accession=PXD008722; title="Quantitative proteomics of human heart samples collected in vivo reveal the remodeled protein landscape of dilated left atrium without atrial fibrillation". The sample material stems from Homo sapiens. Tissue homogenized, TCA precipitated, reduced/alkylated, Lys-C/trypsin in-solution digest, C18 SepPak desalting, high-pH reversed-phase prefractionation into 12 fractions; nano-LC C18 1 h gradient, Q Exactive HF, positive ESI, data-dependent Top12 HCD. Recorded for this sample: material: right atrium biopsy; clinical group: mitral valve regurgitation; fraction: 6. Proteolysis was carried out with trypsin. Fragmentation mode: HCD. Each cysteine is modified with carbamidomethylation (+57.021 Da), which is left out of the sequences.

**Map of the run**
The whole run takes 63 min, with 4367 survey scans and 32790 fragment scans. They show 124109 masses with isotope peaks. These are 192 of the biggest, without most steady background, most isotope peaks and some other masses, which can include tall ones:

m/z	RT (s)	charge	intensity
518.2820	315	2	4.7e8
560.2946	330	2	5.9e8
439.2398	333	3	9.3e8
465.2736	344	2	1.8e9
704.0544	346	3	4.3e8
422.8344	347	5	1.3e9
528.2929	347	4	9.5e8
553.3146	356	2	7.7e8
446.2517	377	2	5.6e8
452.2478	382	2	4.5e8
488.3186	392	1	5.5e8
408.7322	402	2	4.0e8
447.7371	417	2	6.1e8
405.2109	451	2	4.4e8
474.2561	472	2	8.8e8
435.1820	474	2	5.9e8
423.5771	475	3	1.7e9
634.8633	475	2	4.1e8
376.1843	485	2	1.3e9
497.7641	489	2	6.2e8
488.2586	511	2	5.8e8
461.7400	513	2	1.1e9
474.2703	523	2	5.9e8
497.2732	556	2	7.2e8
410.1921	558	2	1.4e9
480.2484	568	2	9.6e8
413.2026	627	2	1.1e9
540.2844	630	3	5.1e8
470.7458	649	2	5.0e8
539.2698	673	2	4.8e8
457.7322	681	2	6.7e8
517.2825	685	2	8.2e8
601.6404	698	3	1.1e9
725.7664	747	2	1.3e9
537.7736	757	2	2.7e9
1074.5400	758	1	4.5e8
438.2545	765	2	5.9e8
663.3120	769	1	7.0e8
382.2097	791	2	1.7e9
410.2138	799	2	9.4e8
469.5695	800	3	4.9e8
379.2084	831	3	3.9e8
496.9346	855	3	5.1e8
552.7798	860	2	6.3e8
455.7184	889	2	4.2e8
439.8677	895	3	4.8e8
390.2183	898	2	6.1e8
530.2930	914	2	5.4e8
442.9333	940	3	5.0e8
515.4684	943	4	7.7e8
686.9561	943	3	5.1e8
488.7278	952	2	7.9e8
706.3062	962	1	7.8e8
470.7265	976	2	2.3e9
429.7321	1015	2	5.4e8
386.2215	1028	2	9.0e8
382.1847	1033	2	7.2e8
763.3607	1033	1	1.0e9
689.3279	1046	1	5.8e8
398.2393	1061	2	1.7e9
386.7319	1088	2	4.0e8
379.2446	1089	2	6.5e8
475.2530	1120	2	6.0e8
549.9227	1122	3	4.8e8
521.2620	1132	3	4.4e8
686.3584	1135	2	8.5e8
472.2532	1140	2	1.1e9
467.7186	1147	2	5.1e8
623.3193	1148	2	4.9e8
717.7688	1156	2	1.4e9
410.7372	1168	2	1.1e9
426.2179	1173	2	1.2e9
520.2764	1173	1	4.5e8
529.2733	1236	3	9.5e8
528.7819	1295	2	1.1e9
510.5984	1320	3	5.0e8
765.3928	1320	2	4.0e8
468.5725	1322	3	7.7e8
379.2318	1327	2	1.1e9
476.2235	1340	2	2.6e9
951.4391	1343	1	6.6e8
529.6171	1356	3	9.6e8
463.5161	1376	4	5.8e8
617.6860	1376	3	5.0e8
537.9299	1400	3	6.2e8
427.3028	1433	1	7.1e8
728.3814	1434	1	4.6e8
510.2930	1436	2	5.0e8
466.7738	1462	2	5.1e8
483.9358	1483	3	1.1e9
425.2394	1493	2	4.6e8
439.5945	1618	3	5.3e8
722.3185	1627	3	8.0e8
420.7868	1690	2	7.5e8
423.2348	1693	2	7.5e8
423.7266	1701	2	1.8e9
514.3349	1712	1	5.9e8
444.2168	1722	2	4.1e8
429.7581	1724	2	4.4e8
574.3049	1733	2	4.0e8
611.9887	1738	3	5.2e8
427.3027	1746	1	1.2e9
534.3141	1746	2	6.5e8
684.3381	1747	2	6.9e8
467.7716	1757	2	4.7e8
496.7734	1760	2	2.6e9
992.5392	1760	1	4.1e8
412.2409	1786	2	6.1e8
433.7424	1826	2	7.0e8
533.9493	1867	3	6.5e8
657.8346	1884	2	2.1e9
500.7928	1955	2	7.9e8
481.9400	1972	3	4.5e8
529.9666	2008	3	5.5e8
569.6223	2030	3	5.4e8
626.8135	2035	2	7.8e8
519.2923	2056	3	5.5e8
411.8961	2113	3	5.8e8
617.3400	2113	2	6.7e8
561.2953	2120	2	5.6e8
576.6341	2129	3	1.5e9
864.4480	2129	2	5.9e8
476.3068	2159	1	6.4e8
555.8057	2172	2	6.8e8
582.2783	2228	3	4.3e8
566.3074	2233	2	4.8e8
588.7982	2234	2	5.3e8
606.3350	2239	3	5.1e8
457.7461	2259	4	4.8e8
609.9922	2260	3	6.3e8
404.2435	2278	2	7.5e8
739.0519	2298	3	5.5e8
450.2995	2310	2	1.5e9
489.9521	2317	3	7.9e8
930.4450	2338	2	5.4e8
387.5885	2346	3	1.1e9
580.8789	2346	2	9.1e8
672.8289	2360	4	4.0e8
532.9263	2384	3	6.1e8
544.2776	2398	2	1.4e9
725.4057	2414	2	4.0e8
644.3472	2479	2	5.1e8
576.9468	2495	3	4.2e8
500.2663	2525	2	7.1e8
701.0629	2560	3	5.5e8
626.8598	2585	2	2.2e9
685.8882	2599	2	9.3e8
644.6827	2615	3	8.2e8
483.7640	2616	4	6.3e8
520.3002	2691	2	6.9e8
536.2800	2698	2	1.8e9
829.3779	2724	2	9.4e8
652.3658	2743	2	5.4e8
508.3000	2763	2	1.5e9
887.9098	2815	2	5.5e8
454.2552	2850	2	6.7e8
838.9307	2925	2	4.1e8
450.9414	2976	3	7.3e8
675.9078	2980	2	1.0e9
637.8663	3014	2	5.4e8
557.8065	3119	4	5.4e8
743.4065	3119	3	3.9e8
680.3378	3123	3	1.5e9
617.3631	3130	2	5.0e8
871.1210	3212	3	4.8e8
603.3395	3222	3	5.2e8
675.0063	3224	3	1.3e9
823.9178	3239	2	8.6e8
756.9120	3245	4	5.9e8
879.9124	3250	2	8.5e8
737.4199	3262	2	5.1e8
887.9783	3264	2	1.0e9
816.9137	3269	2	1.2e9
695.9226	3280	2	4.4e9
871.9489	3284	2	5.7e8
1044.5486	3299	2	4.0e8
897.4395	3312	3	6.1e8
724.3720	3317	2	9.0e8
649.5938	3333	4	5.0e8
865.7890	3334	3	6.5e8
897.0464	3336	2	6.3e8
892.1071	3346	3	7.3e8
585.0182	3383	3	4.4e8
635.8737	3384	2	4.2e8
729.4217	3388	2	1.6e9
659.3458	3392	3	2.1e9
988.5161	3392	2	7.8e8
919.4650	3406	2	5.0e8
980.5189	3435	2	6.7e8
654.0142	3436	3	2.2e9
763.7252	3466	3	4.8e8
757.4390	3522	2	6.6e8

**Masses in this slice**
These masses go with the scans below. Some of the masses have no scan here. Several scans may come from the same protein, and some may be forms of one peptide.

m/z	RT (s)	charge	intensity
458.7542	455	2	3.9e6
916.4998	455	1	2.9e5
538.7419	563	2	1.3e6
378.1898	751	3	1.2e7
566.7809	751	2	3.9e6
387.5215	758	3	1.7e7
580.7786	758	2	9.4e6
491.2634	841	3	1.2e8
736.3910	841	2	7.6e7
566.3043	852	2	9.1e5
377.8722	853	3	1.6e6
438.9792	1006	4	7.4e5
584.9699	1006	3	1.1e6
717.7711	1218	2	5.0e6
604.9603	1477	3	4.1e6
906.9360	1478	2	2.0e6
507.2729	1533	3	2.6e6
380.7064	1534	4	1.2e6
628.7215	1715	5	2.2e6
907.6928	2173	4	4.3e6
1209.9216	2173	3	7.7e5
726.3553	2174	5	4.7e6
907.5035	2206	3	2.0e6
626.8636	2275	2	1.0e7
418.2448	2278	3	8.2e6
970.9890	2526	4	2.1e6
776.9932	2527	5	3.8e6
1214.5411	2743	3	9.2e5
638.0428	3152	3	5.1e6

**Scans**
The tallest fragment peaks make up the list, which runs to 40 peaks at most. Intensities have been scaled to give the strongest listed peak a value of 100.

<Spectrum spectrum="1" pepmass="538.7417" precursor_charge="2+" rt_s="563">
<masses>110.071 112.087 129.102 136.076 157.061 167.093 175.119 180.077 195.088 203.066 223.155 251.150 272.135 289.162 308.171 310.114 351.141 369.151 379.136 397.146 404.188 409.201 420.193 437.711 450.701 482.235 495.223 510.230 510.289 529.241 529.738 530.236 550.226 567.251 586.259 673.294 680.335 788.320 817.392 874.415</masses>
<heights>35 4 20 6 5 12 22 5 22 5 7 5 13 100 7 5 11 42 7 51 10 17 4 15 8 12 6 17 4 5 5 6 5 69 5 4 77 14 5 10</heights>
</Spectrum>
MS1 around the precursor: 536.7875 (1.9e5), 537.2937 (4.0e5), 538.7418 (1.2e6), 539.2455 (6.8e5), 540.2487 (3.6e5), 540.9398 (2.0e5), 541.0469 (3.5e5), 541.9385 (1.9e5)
Ion assignments: 110.07 is imm H; 112.09 is imm R-NH3; 136.08 is imm Y; 167.09 is internal-GH-CO; 175.12 is y1; 195.09 is internal-GH; 203.07 is b2; 223.16 is internal-HI-CO; 251.15 is internal-HI; 272.14 is y2-NH3; 289.16 is y2; 308.17 is internal-GHI; 310.11 is internal-N[+0.9840]GH; 369.15 is a4; 379.14 is b4-H2O; 397.15 is b4; 404.19 is y3; 409.20 is y6++; 437.71 is y7++; 482.24 is a5; 495.22 is y8++; 510.23 is b5; 529.24 is internal-HIYD; 529.74 is prec-H2O++; 530.24 is prec-H2O++ isotope; 550.23 is y4-NH3; 567.25 is y4; 673.29 is b6; 680.34 is y5; 788.32 is b7; 817.39 is y6; 874.42 is y7
Proposed sequence: SN[+0.9840]GHIYDNR
Estimated confidence: high, 99%

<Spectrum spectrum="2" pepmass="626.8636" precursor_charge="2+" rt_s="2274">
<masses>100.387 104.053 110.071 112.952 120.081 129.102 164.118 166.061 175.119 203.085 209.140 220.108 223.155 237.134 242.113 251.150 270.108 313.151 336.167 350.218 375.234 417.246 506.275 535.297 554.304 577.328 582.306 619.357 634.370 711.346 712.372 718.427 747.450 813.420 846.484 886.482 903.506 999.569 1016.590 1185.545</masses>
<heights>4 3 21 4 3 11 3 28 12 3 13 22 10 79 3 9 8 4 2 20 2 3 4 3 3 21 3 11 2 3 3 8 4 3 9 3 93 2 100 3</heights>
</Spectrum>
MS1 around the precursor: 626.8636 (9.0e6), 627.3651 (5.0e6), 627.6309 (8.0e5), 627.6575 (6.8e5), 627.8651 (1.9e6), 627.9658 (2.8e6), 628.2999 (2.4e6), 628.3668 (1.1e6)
Ion assignments: 104.05 is imm M; 110.07 is imm H; 175.12 is y1; 209.14 is a2; 223.16 is internal-HI-CO; 237.13 is b2; 251.15 is internal-HI; 350.22 is b3; 375.23 is y3; 506.28 is y4; 535.30 is b5; 577.33 is y10++; 619.36 is y5; 634.37 is b6; 718.43 is y6; 747.45 is b7; 846.48 is y7; 886.48 is y8-NH3; 903.51 is y8; 999.57 is y9-NH3; 1016.59 is y9
Proposed sequence: VHIGQVIMSIR
Estimated confidence: high, 99%

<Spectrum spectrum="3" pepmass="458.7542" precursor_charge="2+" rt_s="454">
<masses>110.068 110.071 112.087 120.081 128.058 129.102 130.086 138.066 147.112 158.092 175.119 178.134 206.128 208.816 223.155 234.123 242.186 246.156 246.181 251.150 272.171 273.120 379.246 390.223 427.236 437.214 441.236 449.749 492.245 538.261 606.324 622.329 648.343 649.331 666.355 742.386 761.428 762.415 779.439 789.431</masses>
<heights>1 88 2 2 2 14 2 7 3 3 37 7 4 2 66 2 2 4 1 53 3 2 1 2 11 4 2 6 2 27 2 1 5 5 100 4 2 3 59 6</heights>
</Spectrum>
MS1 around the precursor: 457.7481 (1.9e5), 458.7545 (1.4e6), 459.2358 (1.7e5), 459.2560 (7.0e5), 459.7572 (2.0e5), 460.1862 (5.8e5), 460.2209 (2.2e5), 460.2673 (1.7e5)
Ion assignments: 110.07 is imm H; 112.09 is imm R-NH3; 120.08 is imm F; 158.09 is y1-NH3; 175.12 is y1; 223.16 is a2; 242.19 is internal-LK; 251.15 is b2; 273.12 is y2-NH3; 379.25 is b3; 390.22 is y6++; 437.21 is y3; 449.75 is prec-H2O++; 492.25 is internal-KTFD; 538.26 is y4; 648.34 is y5-H2O; 649.33 is y5-NH3; 666.36 is y5; 742.39 is b6; 761.43 is y6-H2O; 762.42 is y6-NH3; 779.44 is y6
Proposed sequence: HLKTFDR
Estimated confidence: high, 99%

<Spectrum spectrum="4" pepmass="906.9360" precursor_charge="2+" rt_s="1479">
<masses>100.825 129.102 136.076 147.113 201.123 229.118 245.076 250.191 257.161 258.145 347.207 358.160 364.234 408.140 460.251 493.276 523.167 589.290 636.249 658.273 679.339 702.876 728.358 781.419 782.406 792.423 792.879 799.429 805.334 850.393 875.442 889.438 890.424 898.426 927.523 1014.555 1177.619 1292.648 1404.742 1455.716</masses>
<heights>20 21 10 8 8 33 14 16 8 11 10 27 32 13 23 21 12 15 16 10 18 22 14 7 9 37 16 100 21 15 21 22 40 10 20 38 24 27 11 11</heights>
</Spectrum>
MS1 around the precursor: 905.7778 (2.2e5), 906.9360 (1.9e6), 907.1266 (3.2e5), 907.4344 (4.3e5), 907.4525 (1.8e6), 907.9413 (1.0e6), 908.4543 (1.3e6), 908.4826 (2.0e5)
Ion assignments: 129.10 is y1-H2O; 136.08 is imm Y; 147.11 is y1; 201.12 is a2; 229.12 is b2; 245.08 is internal-DE; 257.16 is y2-H2O; 258.15 is y2-NH3; 358.16 is b3; 408.14 is internal-DEY; 460.25 is y4; 523.17 is internal-DEYD; 589.29 is y5; 636.25 is b5; 728.36 is y12++; 782.41 is y7-NH3; 792.88 is y13++; 799.43 is y7; 850.39 is y14++; 898.43 is prec-NH3++; 927.52 is y8; 1014.56 is y9; 1177.62 is y10; 1292.65 is y11; 1455.72 is y12
Proposed sequence: IDEYDYSKPIQ[+0.9840]GQQK
Estimated confidence: high, 98%

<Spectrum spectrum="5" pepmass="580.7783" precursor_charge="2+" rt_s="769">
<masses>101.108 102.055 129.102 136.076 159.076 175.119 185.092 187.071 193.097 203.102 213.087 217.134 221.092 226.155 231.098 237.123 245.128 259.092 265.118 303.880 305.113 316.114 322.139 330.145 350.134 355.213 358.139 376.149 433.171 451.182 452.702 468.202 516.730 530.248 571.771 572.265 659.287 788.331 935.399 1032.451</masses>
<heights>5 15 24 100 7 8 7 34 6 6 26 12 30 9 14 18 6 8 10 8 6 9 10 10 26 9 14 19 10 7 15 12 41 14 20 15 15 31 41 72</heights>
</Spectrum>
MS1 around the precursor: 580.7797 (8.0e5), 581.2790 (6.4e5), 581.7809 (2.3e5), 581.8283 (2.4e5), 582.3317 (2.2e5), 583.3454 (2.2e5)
Ion assignments: 101.11 is a1; 102.06 is imm E; 175.12 is y1; 217.13 is internal-PF-CO; 226.16 is b2; 231.10 is internal-EE-CO; 245.13 is internal-PF; 259.09 is internal-EE; 330.15 is y4++; 355.21 is b3-H2O; 468.20 is y6++; 516.73 is y7++; 530.25 is y3; 571.77 is prec-H2O++; 572.27 is prec-NH3++; 659.29 is y4; 788.33 is y5; 935.40 is y6; 1032.45 is y7
Proposed sequence: KPFEEHW[+31.9898]R
Estimated confidence: fairly high, 90%

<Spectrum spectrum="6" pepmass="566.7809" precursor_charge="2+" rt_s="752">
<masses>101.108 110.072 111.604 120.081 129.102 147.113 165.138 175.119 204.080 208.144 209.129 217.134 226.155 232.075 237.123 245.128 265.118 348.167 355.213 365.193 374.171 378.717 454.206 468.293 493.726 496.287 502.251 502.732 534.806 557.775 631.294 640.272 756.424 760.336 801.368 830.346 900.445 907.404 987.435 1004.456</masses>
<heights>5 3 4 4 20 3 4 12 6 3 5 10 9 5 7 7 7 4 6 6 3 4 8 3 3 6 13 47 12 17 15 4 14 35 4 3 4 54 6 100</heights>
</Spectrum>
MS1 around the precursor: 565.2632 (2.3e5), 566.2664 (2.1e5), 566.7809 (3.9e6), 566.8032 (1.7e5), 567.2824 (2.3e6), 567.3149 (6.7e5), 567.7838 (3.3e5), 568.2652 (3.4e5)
Against scan 5, this peptide measures about 27.99 Da lighter. Recurring here: scan 5's b2 and y1. Shifted by that mass, divided by the ion's charge: scan 5's y3 to 502.25, y4 to 631.29, y5 to 760.34, y6 to 907.40, y6++ to 454.21.
Ion assignments: 101.11 is a1; 110.07 is imm H; 120.08 is imm F; 175.12 is y1; 208.14 is b2-H2O; 209.13 is b2-NH3; 217.13 is internal-PF-CO; 226.16 is b2; 245.13 is internal-PF; 348.17 is y2-NH3; 355.21 is b3-H2O; 365.19 is y2; 374.17 is internal-PFE; 454.21 is y6++; 493.73 is y7-H2O++; 502.25 is y3; 502.73 is y7++; 557.78 is prec-H2O++; 631.29 is y4; 640.27 is internal-PFEEH; 760.34 is y5; 830.35 is internal-PFEEHW[+3.9949]; 907.40 is y6; 987.44 is y7-NH3; 1004.46 is y7
Proposed sequence: KPFEEHW[+3.9949]R
Estimated confidence: fairly high, 90%

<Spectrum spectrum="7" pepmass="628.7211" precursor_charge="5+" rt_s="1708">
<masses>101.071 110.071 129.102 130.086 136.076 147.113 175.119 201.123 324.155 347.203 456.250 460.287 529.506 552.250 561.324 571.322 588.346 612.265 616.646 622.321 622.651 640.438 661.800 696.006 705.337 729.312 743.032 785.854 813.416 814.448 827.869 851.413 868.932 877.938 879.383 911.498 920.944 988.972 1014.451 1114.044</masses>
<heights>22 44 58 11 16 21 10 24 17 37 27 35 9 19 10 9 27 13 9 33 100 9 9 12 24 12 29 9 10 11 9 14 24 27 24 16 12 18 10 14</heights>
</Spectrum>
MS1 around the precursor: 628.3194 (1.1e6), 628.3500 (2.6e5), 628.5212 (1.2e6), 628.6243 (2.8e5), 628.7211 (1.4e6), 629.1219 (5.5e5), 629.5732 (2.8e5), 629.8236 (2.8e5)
Ion assignments: 101.07 is imm Q; 110.07 is imm H; 136.08 is imm Y; 175.12 is y1; 324.16 is internal-PPE; 347.20 is y3; 456.25 is y8++; 460.29 is y4; 571.32 is y5-NH3; 588.35 is y5; 612.27 is b11++; 661.80 is b12++; 705.34 is b18+++; 743.03 is b19+++; 814.45 is y7; 911.50 is y8; 988.97 is b17++; 1114.04 is b19++
Proposed sequence: EGRGCGPEKDHVYLQLHHLPPEQLATR as its M+2 isotope
Estimated confidence: fairly high, 90%

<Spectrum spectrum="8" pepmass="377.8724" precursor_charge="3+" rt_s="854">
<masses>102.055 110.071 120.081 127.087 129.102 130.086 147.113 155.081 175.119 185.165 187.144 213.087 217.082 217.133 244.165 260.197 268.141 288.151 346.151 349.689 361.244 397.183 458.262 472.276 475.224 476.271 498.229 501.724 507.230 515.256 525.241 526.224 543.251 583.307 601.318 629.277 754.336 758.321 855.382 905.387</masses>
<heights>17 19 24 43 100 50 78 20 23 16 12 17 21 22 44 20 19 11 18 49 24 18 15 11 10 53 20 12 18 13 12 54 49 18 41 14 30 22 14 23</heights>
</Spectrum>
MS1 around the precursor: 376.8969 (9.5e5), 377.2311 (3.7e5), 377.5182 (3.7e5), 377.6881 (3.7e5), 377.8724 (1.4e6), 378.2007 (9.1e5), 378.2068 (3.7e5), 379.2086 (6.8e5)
Ion assignments: 102.06 is imm E; 129.10 is y1-H2O; 130.09 is y1-NH3; 147.11 is y1; 260.20 is y2; 268.14 is b2-NH3; 361.24 is y3; 397.18 is b3-NH3; 458.26 is y4-H2O; 476.27 is y4; 515.26 is a4; 525.24 is b4-H2O; 526.22 is b4-NH3; 543.25 is b4; 754.34 is b6-NH3; 855.38 is b7-NH3
Proposed sequence: QREEIDTLK
Estimated confidence: high, 99%

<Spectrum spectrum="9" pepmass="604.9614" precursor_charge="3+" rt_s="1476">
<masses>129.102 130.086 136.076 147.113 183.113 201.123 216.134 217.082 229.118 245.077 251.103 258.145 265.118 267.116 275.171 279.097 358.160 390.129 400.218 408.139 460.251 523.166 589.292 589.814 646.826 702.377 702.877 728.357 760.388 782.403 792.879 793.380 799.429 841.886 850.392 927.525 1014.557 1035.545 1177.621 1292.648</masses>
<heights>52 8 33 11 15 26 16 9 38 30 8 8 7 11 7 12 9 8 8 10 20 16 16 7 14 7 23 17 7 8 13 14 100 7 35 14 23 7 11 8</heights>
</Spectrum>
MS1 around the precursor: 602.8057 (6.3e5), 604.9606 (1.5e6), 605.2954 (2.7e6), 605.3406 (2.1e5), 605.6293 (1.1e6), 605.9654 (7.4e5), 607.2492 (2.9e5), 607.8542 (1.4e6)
Same neutral mass as scan 4, at another charge and at about the same time. Recurring here: scan 4's y7, y8, y9, y10, y11, y12++, y13++ and y14++.
Ion assignments: 129.10 is y1-H2O; 130.09 is y1-NH3; 136.08 is imm Y; 147.11 is y1; 201.12 is a2; 216.13 is internal-SK; 217.08 is internal-DE-CO; 229.12 is b2; 245.08 is internal-DE; 251.10 is internal-YS; 258.15 is y2-NH3; 275.17 is y2; 279.10 is internal-YD; 358.16 is b3; 390.13 is internal-DEY-H2O; 400.22 is y7++; 408.14 is internal-DEY; 460.25 is y4; 523.17 is internal-DEYD; 589.29 is y5; 646.83 is y11++; 702.38 is y6; 728.36 is y12++; 782.40 is y7-NH3; 792.88 is y13++; 793.38 is y13++ isotope; 799.43 is y7; 841.89 is y14-NH3++; 850.39 is y14++; 927.53 is y8; 1014.56 is y9; 1177.62 is y10; 1292.65 is y11
Proposed sequence: IDEYDYSKPIQ[+0.9840]GQQK
Estimated confidence: high, 98%

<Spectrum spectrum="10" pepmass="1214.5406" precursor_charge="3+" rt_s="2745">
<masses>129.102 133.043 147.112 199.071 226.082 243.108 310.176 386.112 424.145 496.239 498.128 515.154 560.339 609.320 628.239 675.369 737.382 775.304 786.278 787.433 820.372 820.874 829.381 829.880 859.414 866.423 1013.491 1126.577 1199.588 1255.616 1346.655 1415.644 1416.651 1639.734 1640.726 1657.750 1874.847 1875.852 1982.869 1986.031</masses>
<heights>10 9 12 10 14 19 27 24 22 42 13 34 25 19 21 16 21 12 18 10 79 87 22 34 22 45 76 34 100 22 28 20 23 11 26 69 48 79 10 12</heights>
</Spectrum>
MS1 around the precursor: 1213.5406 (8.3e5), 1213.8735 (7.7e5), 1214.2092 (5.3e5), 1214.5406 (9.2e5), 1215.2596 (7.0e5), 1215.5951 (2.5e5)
Ion assignments: -
Proposed sequence: none found

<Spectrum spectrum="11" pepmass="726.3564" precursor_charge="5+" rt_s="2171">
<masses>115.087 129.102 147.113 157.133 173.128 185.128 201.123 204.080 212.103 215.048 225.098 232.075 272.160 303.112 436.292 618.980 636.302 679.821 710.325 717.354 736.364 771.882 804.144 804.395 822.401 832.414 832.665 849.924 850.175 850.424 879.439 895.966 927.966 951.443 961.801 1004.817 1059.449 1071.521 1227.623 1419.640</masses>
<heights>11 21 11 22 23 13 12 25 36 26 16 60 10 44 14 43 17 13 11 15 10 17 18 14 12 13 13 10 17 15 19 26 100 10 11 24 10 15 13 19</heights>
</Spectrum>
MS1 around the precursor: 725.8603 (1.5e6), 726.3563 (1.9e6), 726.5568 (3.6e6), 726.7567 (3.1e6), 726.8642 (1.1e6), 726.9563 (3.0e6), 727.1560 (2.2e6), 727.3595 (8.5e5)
Ion assignments: 129.10 is y1-H2O; 147.11 is y1; 157.13 is internal-AL-CO; 173.13 is internal-LS-CO; 185.13 is internal-AL; 201.12 is internal-LS; 204.08 is a2; 212.10 is internal-PN; 232.08 is b2; 272.16 is internal-ALS; 303.11 is b3; 436.29 is internal-PPIK; 618.98 is y17+++; 636.30 is y5; 710.33 is y13++; 717.35 is y6-H2O; 804.40 is y7-H2O; 822.40 is y7; 879.44 is y16++; 895.97 is y17-CH4SO++; 927.97 is y17++; 951.44 is y8; 961.80 is y26+++; 1004.82 is y27+++; 1071.52 is y29+++; 1419.64 is y13
Proposed sequence: ACALSIEESCRPGDKVPPIKPNAGEESVM[+15.9949]NLDK
Estimated confidence: fairly high, 90%

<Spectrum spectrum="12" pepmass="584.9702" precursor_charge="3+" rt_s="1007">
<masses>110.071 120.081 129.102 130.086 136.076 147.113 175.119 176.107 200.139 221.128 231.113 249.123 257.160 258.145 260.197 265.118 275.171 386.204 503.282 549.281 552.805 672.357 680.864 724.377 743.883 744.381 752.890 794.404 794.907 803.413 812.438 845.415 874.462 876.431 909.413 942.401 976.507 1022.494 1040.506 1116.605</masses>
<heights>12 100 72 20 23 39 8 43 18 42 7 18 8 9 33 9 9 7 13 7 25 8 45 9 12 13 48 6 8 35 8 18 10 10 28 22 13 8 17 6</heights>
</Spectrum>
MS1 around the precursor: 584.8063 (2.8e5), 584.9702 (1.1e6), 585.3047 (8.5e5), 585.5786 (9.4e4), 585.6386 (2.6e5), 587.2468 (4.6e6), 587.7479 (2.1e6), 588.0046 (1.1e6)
Ion assignments: 120.08 is imm F; 129.10 is y1-H2O; 130.09 is y1-NH3; 147.11 is y1; 221.13 is a2; 231.11 is b2-H2O; 249.12 is b2; 257.16 is y2-H2O; 258.15 is y2-NH3; 275.17 is y2; 386.20 is y3-H2O; 503.28 is y4; 672.36 is y11-NH3++; 680.86 is y11++; 724.38 is y12++; 743.88 is y13-H2O++; 744.38 is y13-NH3++; 752.89 is y13++; 794.40 is y14-H2O++; 794.91 is y14-H2O++ isotope; 803.41 is y14++; 874.46 is y7; 1116.61 is y9
Proposed sequence: FTGSPFNKKQDVEQK
Estimated confidence: high, 99%

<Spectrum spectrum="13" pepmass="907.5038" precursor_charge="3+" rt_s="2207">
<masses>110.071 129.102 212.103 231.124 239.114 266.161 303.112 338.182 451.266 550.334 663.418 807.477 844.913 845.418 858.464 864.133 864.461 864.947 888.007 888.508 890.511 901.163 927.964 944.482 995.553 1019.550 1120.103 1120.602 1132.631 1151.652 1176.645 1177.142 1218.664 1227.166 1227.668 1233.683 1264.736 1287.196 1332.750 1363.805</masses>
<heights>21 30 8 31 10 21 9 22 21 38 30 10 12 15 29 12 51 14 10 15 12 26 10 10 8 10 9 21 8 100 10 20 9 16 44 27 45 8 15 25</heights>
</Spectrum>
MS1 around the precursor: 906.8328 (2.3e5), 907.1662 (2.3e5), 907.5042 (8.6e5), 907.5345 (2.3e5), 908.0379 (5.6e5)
Ion assignments: 110.07 is imm H; 129.10 is y1-H2O; 266.16 is b2; 864.13 is y23+++; 864.46 is y23+++ isotope; 888.01 is y16++; 888.51 is y16++ isotope; 890.51 is y7; 901.16 is prec-NH3+++; 944.48 is b8; 1019.55 is y8; 1120.10 is y20++; 1120.60 is y20++ isotope; 1132.63 is y9; 1176.65 is y21++; 1177.14 is y21++ isotope; 1218.66 is y22-NH3++; 1227.17 is y22++; 1227.67 is y22++ isotope; 1233.68 is y10; 1332.75 is y11
Proposed sequence: KHTLSYVDVGTGKVTLEYRPVIDK as its M+2 isotope
Estimated confidence: fairly high, 90%

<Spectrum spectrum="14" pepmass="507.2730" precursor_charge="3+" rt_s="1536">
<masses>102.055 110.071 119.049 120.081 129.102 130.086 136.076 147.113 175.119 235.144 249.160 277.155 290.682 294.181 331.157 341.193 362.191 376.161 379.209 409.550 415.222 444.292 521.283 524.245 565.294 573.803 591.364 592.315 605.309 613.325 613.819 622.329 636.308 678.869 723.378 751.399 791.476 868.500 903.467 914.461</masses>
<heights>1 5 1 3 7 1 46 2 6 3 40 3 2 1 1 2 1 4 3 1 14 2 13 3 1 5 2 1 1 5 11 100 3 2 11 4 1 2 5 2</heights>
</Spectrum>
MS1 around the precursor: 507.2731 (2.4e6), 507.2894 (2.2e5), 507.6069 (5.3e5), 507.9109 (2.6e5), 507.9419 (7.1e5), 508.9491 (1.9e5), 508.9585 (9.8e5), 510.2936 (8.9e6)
Ion assignments: 136.08 is imm Y; 175.12 is y1; 249.16 is a2; 277.16 is b2; 341.19 is internal-PSR; 376.16 is y2-NH3; 415.22 is y10+++; 521.28 is y3; 565.29 is y9-NH3++; 573.80 is y9++; 613.33 is y10-H2O++; 613.82 is y10-NH3++; 622.33 is y10++; 636.31 is y4; 678.87 is y11++; 903.47 is y7
Proposed sequence: YIPSRGPLDKW[+31.9898]R
Estimated confidence: fairly high, 90%

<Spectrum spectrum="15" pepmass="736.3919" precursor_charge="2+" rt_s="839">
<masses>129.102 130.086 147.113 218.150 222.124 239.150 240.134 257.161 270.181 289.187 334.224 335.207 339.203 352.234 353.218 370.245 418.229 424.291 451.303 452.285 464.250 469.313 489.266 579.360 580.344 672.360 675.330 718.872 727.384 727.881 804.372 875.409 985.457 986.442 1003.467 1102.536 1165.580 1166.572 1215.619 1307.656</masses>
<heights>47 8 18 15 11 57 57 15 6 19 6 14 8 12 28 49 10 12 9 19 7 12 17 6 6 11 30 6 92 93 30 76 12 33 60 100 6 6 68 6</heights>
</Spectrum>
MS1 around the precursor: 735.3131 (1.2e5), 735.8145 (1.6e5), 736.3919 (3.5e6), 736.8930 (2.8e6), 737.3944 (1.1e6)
Ion assignments: 129.10 is y1-H2O; 130.09 is y1-NH3; 147.11 is y1; 218.15 is y2; 239.15 is b2-H2O; 240.13 is b2-NH3; 257.16 is b2; 289.19 is y3; 352.23 is b3-H2O; 353.22 is b3-NH3; 370.25 is b3; 418.23 is y4; 451.30 is b4-H2O; 452.29 is b4-NH3; 469.31 is b4; 489.27 is y5; 579.36 is b5-H2O; 580.34 is b5-NH3; 672.36 is y13++; 675.33 is y7; 727.38 is prec-H2O++; 727.88 is prec-NH3++; 804.37 is y8; 875.41 is y9; 985.46 is y10-H2O; 986.44 is y10-NH3; 1003.47 is y10; 1102.54 is y11; 1165.58 is b11-H2O; 1166.57 is b11-NH3; 1215.62 is y12; 1307.66 is b13-H2O
Proposed sequence: QKIVQAEGEAEAAK
Estimated confidence: high, 99%

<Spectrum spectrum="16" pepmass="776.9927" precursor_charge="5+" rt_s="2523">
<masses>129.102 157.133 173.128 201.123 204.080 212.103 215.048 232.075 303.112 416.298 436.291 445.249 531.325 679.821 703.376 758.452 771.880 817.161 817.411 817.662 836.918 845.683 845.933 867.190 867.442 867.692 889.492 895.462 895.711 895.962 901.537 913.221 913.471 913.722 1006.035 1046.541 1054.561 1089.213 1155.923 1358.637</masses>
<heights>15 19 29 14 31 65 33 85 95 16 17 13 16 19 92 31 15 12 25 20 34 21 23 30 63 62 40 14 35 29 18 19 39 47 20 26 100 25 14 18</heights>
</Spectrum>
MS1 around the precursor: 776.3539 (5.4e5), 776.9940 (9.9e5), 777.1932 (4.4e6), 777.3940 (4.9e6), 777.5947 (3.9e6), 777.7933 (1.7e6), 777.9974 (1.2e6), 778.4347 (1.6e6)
Compared with scan 11, the neutral mass is about 253.18 Da heavier. Recurring here: that scan's b2 and b3. Shifted by that mass, divided by the ion's charge: scan 11's y5 to 889.49 (y7 here), y13++ to 836.92 (y15++ here), y16++ to 1006.04 (y18++ here), y17++ to 1054.56 (y19++ here), y17+++ to 703.38 (y19+++ here).
Ion assignments: 173.13 is internal-LS-CO; 201.12 is internal-LS; 204.08 is a2; 212.10 is internal-PN; 232.08 is b2; 303.11 is b3; 416.30 is y3; 436.29 is internal-PPIK; 445.25 is y7++; 531.33 is y4; 703.38 is y19+++; 758.45 is y6; 836.92 is y15++; 889.49 is y7; 1006.04 is y18++; 1054.56 is y19++; 1089.21 is y29+++; 1155.92 is y31+++
Proposed sequence: ACALSIEESCRPGDKVPPIKPNAGEESVMNLDKLR
Estimated confidence: fairly high, 90%

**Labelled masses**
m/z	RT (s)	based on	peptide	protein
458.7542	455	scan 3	HLKTFDR	SDHA
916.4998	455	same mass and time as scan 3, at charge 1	HLKTFDR	SDHA
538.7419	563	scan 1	SN[+0.9840]GHIYDNR	OGT
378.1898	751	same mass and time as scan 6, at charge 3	KPFEEHW[+3.9949]R	SDHA
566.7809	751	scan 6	KPFEEHW[+3.9949]R	SDHA
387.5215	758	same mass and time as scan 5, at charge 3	KPFEEHW[+31.9898]R	SDHA
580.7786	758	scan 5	KPFEEHW[+31.9898]R	SDHA
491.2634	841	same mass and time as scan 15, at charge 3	QKIVQAEGEAEAAK	PHB2
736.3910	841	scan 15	QKIVQAEGEAEAAK	PHB2
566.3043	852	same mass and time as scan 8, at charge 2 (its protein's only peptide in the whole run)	QREEIDTLK	PPP1R21 (rests on one peptide)
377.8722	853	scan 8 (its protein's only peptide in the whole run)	QREEIDTLK	PPP1R21 (rests on one peptide)
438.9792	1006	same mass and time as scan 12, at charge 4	FTGSPFNKKQDVEQK	TTN
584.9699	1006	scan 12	FTGSPFNKKQDVEQK	TTN
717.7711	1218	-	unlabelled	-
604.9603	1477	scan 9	IDEYDYSKPIQ[+0.9840]GQQK	SDHA
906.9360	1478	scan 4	IDEYDYSKPIQ[+0.9840]GQQK	SDHA
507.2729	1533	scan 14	YIPSRGPLDKW[+31.9898]R	RPL10
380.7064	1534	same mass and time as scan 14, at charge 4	YIPSRGPLDKW[+31.9898]R	RPL10
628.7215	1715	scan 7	EGRGCGPEKDHVYLQLHHLPPEQLATR as its M+2 isotope	SDHA
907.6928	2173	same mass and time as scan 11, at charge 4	ACALSIEESCRPGDKVPPIKPNAGEESVM[+15.9949]NLDK	SDHA
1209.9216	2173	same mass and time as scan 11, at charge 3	ACALSIEESCRPGDKVPPIKPNAGEESVM[+15.9949]NLDK	SDHA
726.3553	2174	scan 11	ACALSIEESCRPGDKVPPIKPNAGEESVM[+15.9949]NLDK	SDHA
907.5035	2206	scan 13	KHTLSYVDVGTGKVTLEYRPVIDK as its M+2 isotope	SDHA
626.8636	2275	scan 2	VHIGQVIMSIR	RPL10 (or a close relative)
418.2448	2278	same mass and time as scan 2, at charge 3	VHIGQVIMSIR	RPL10 (or a close relative)
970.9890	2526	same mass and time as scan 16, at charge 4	ACALSIEESCRPGDKVPPIKPNAGEESVMNLDKLR	SDHA
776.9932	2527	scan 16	ACALSIEESCRPGDKVPPIKPNAGEESVMNLDKLR	SDHA
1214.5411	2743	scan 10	unlabelled	-
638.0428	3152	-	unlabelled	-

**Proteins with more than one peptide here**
- Scans 2 and 14: 2 peptides of Large ribosomal subunit protein uL16 (RPL10, P27635). These scans cover residues 129-139 and 199-210 of its 214 residues. 1 of the peptides could also come from a close relative.
- Scans 3, 4, 5, 6, 7, 9, 11, 13 and 16: 7 peptides of Succinate dehydrogenase [ubiquinone] flavoprotein subunit, mitochondrial (SDHA, P31040). These scans cover residues 353-379, 466-500, 548-554 and 601-647 of its 664 residues.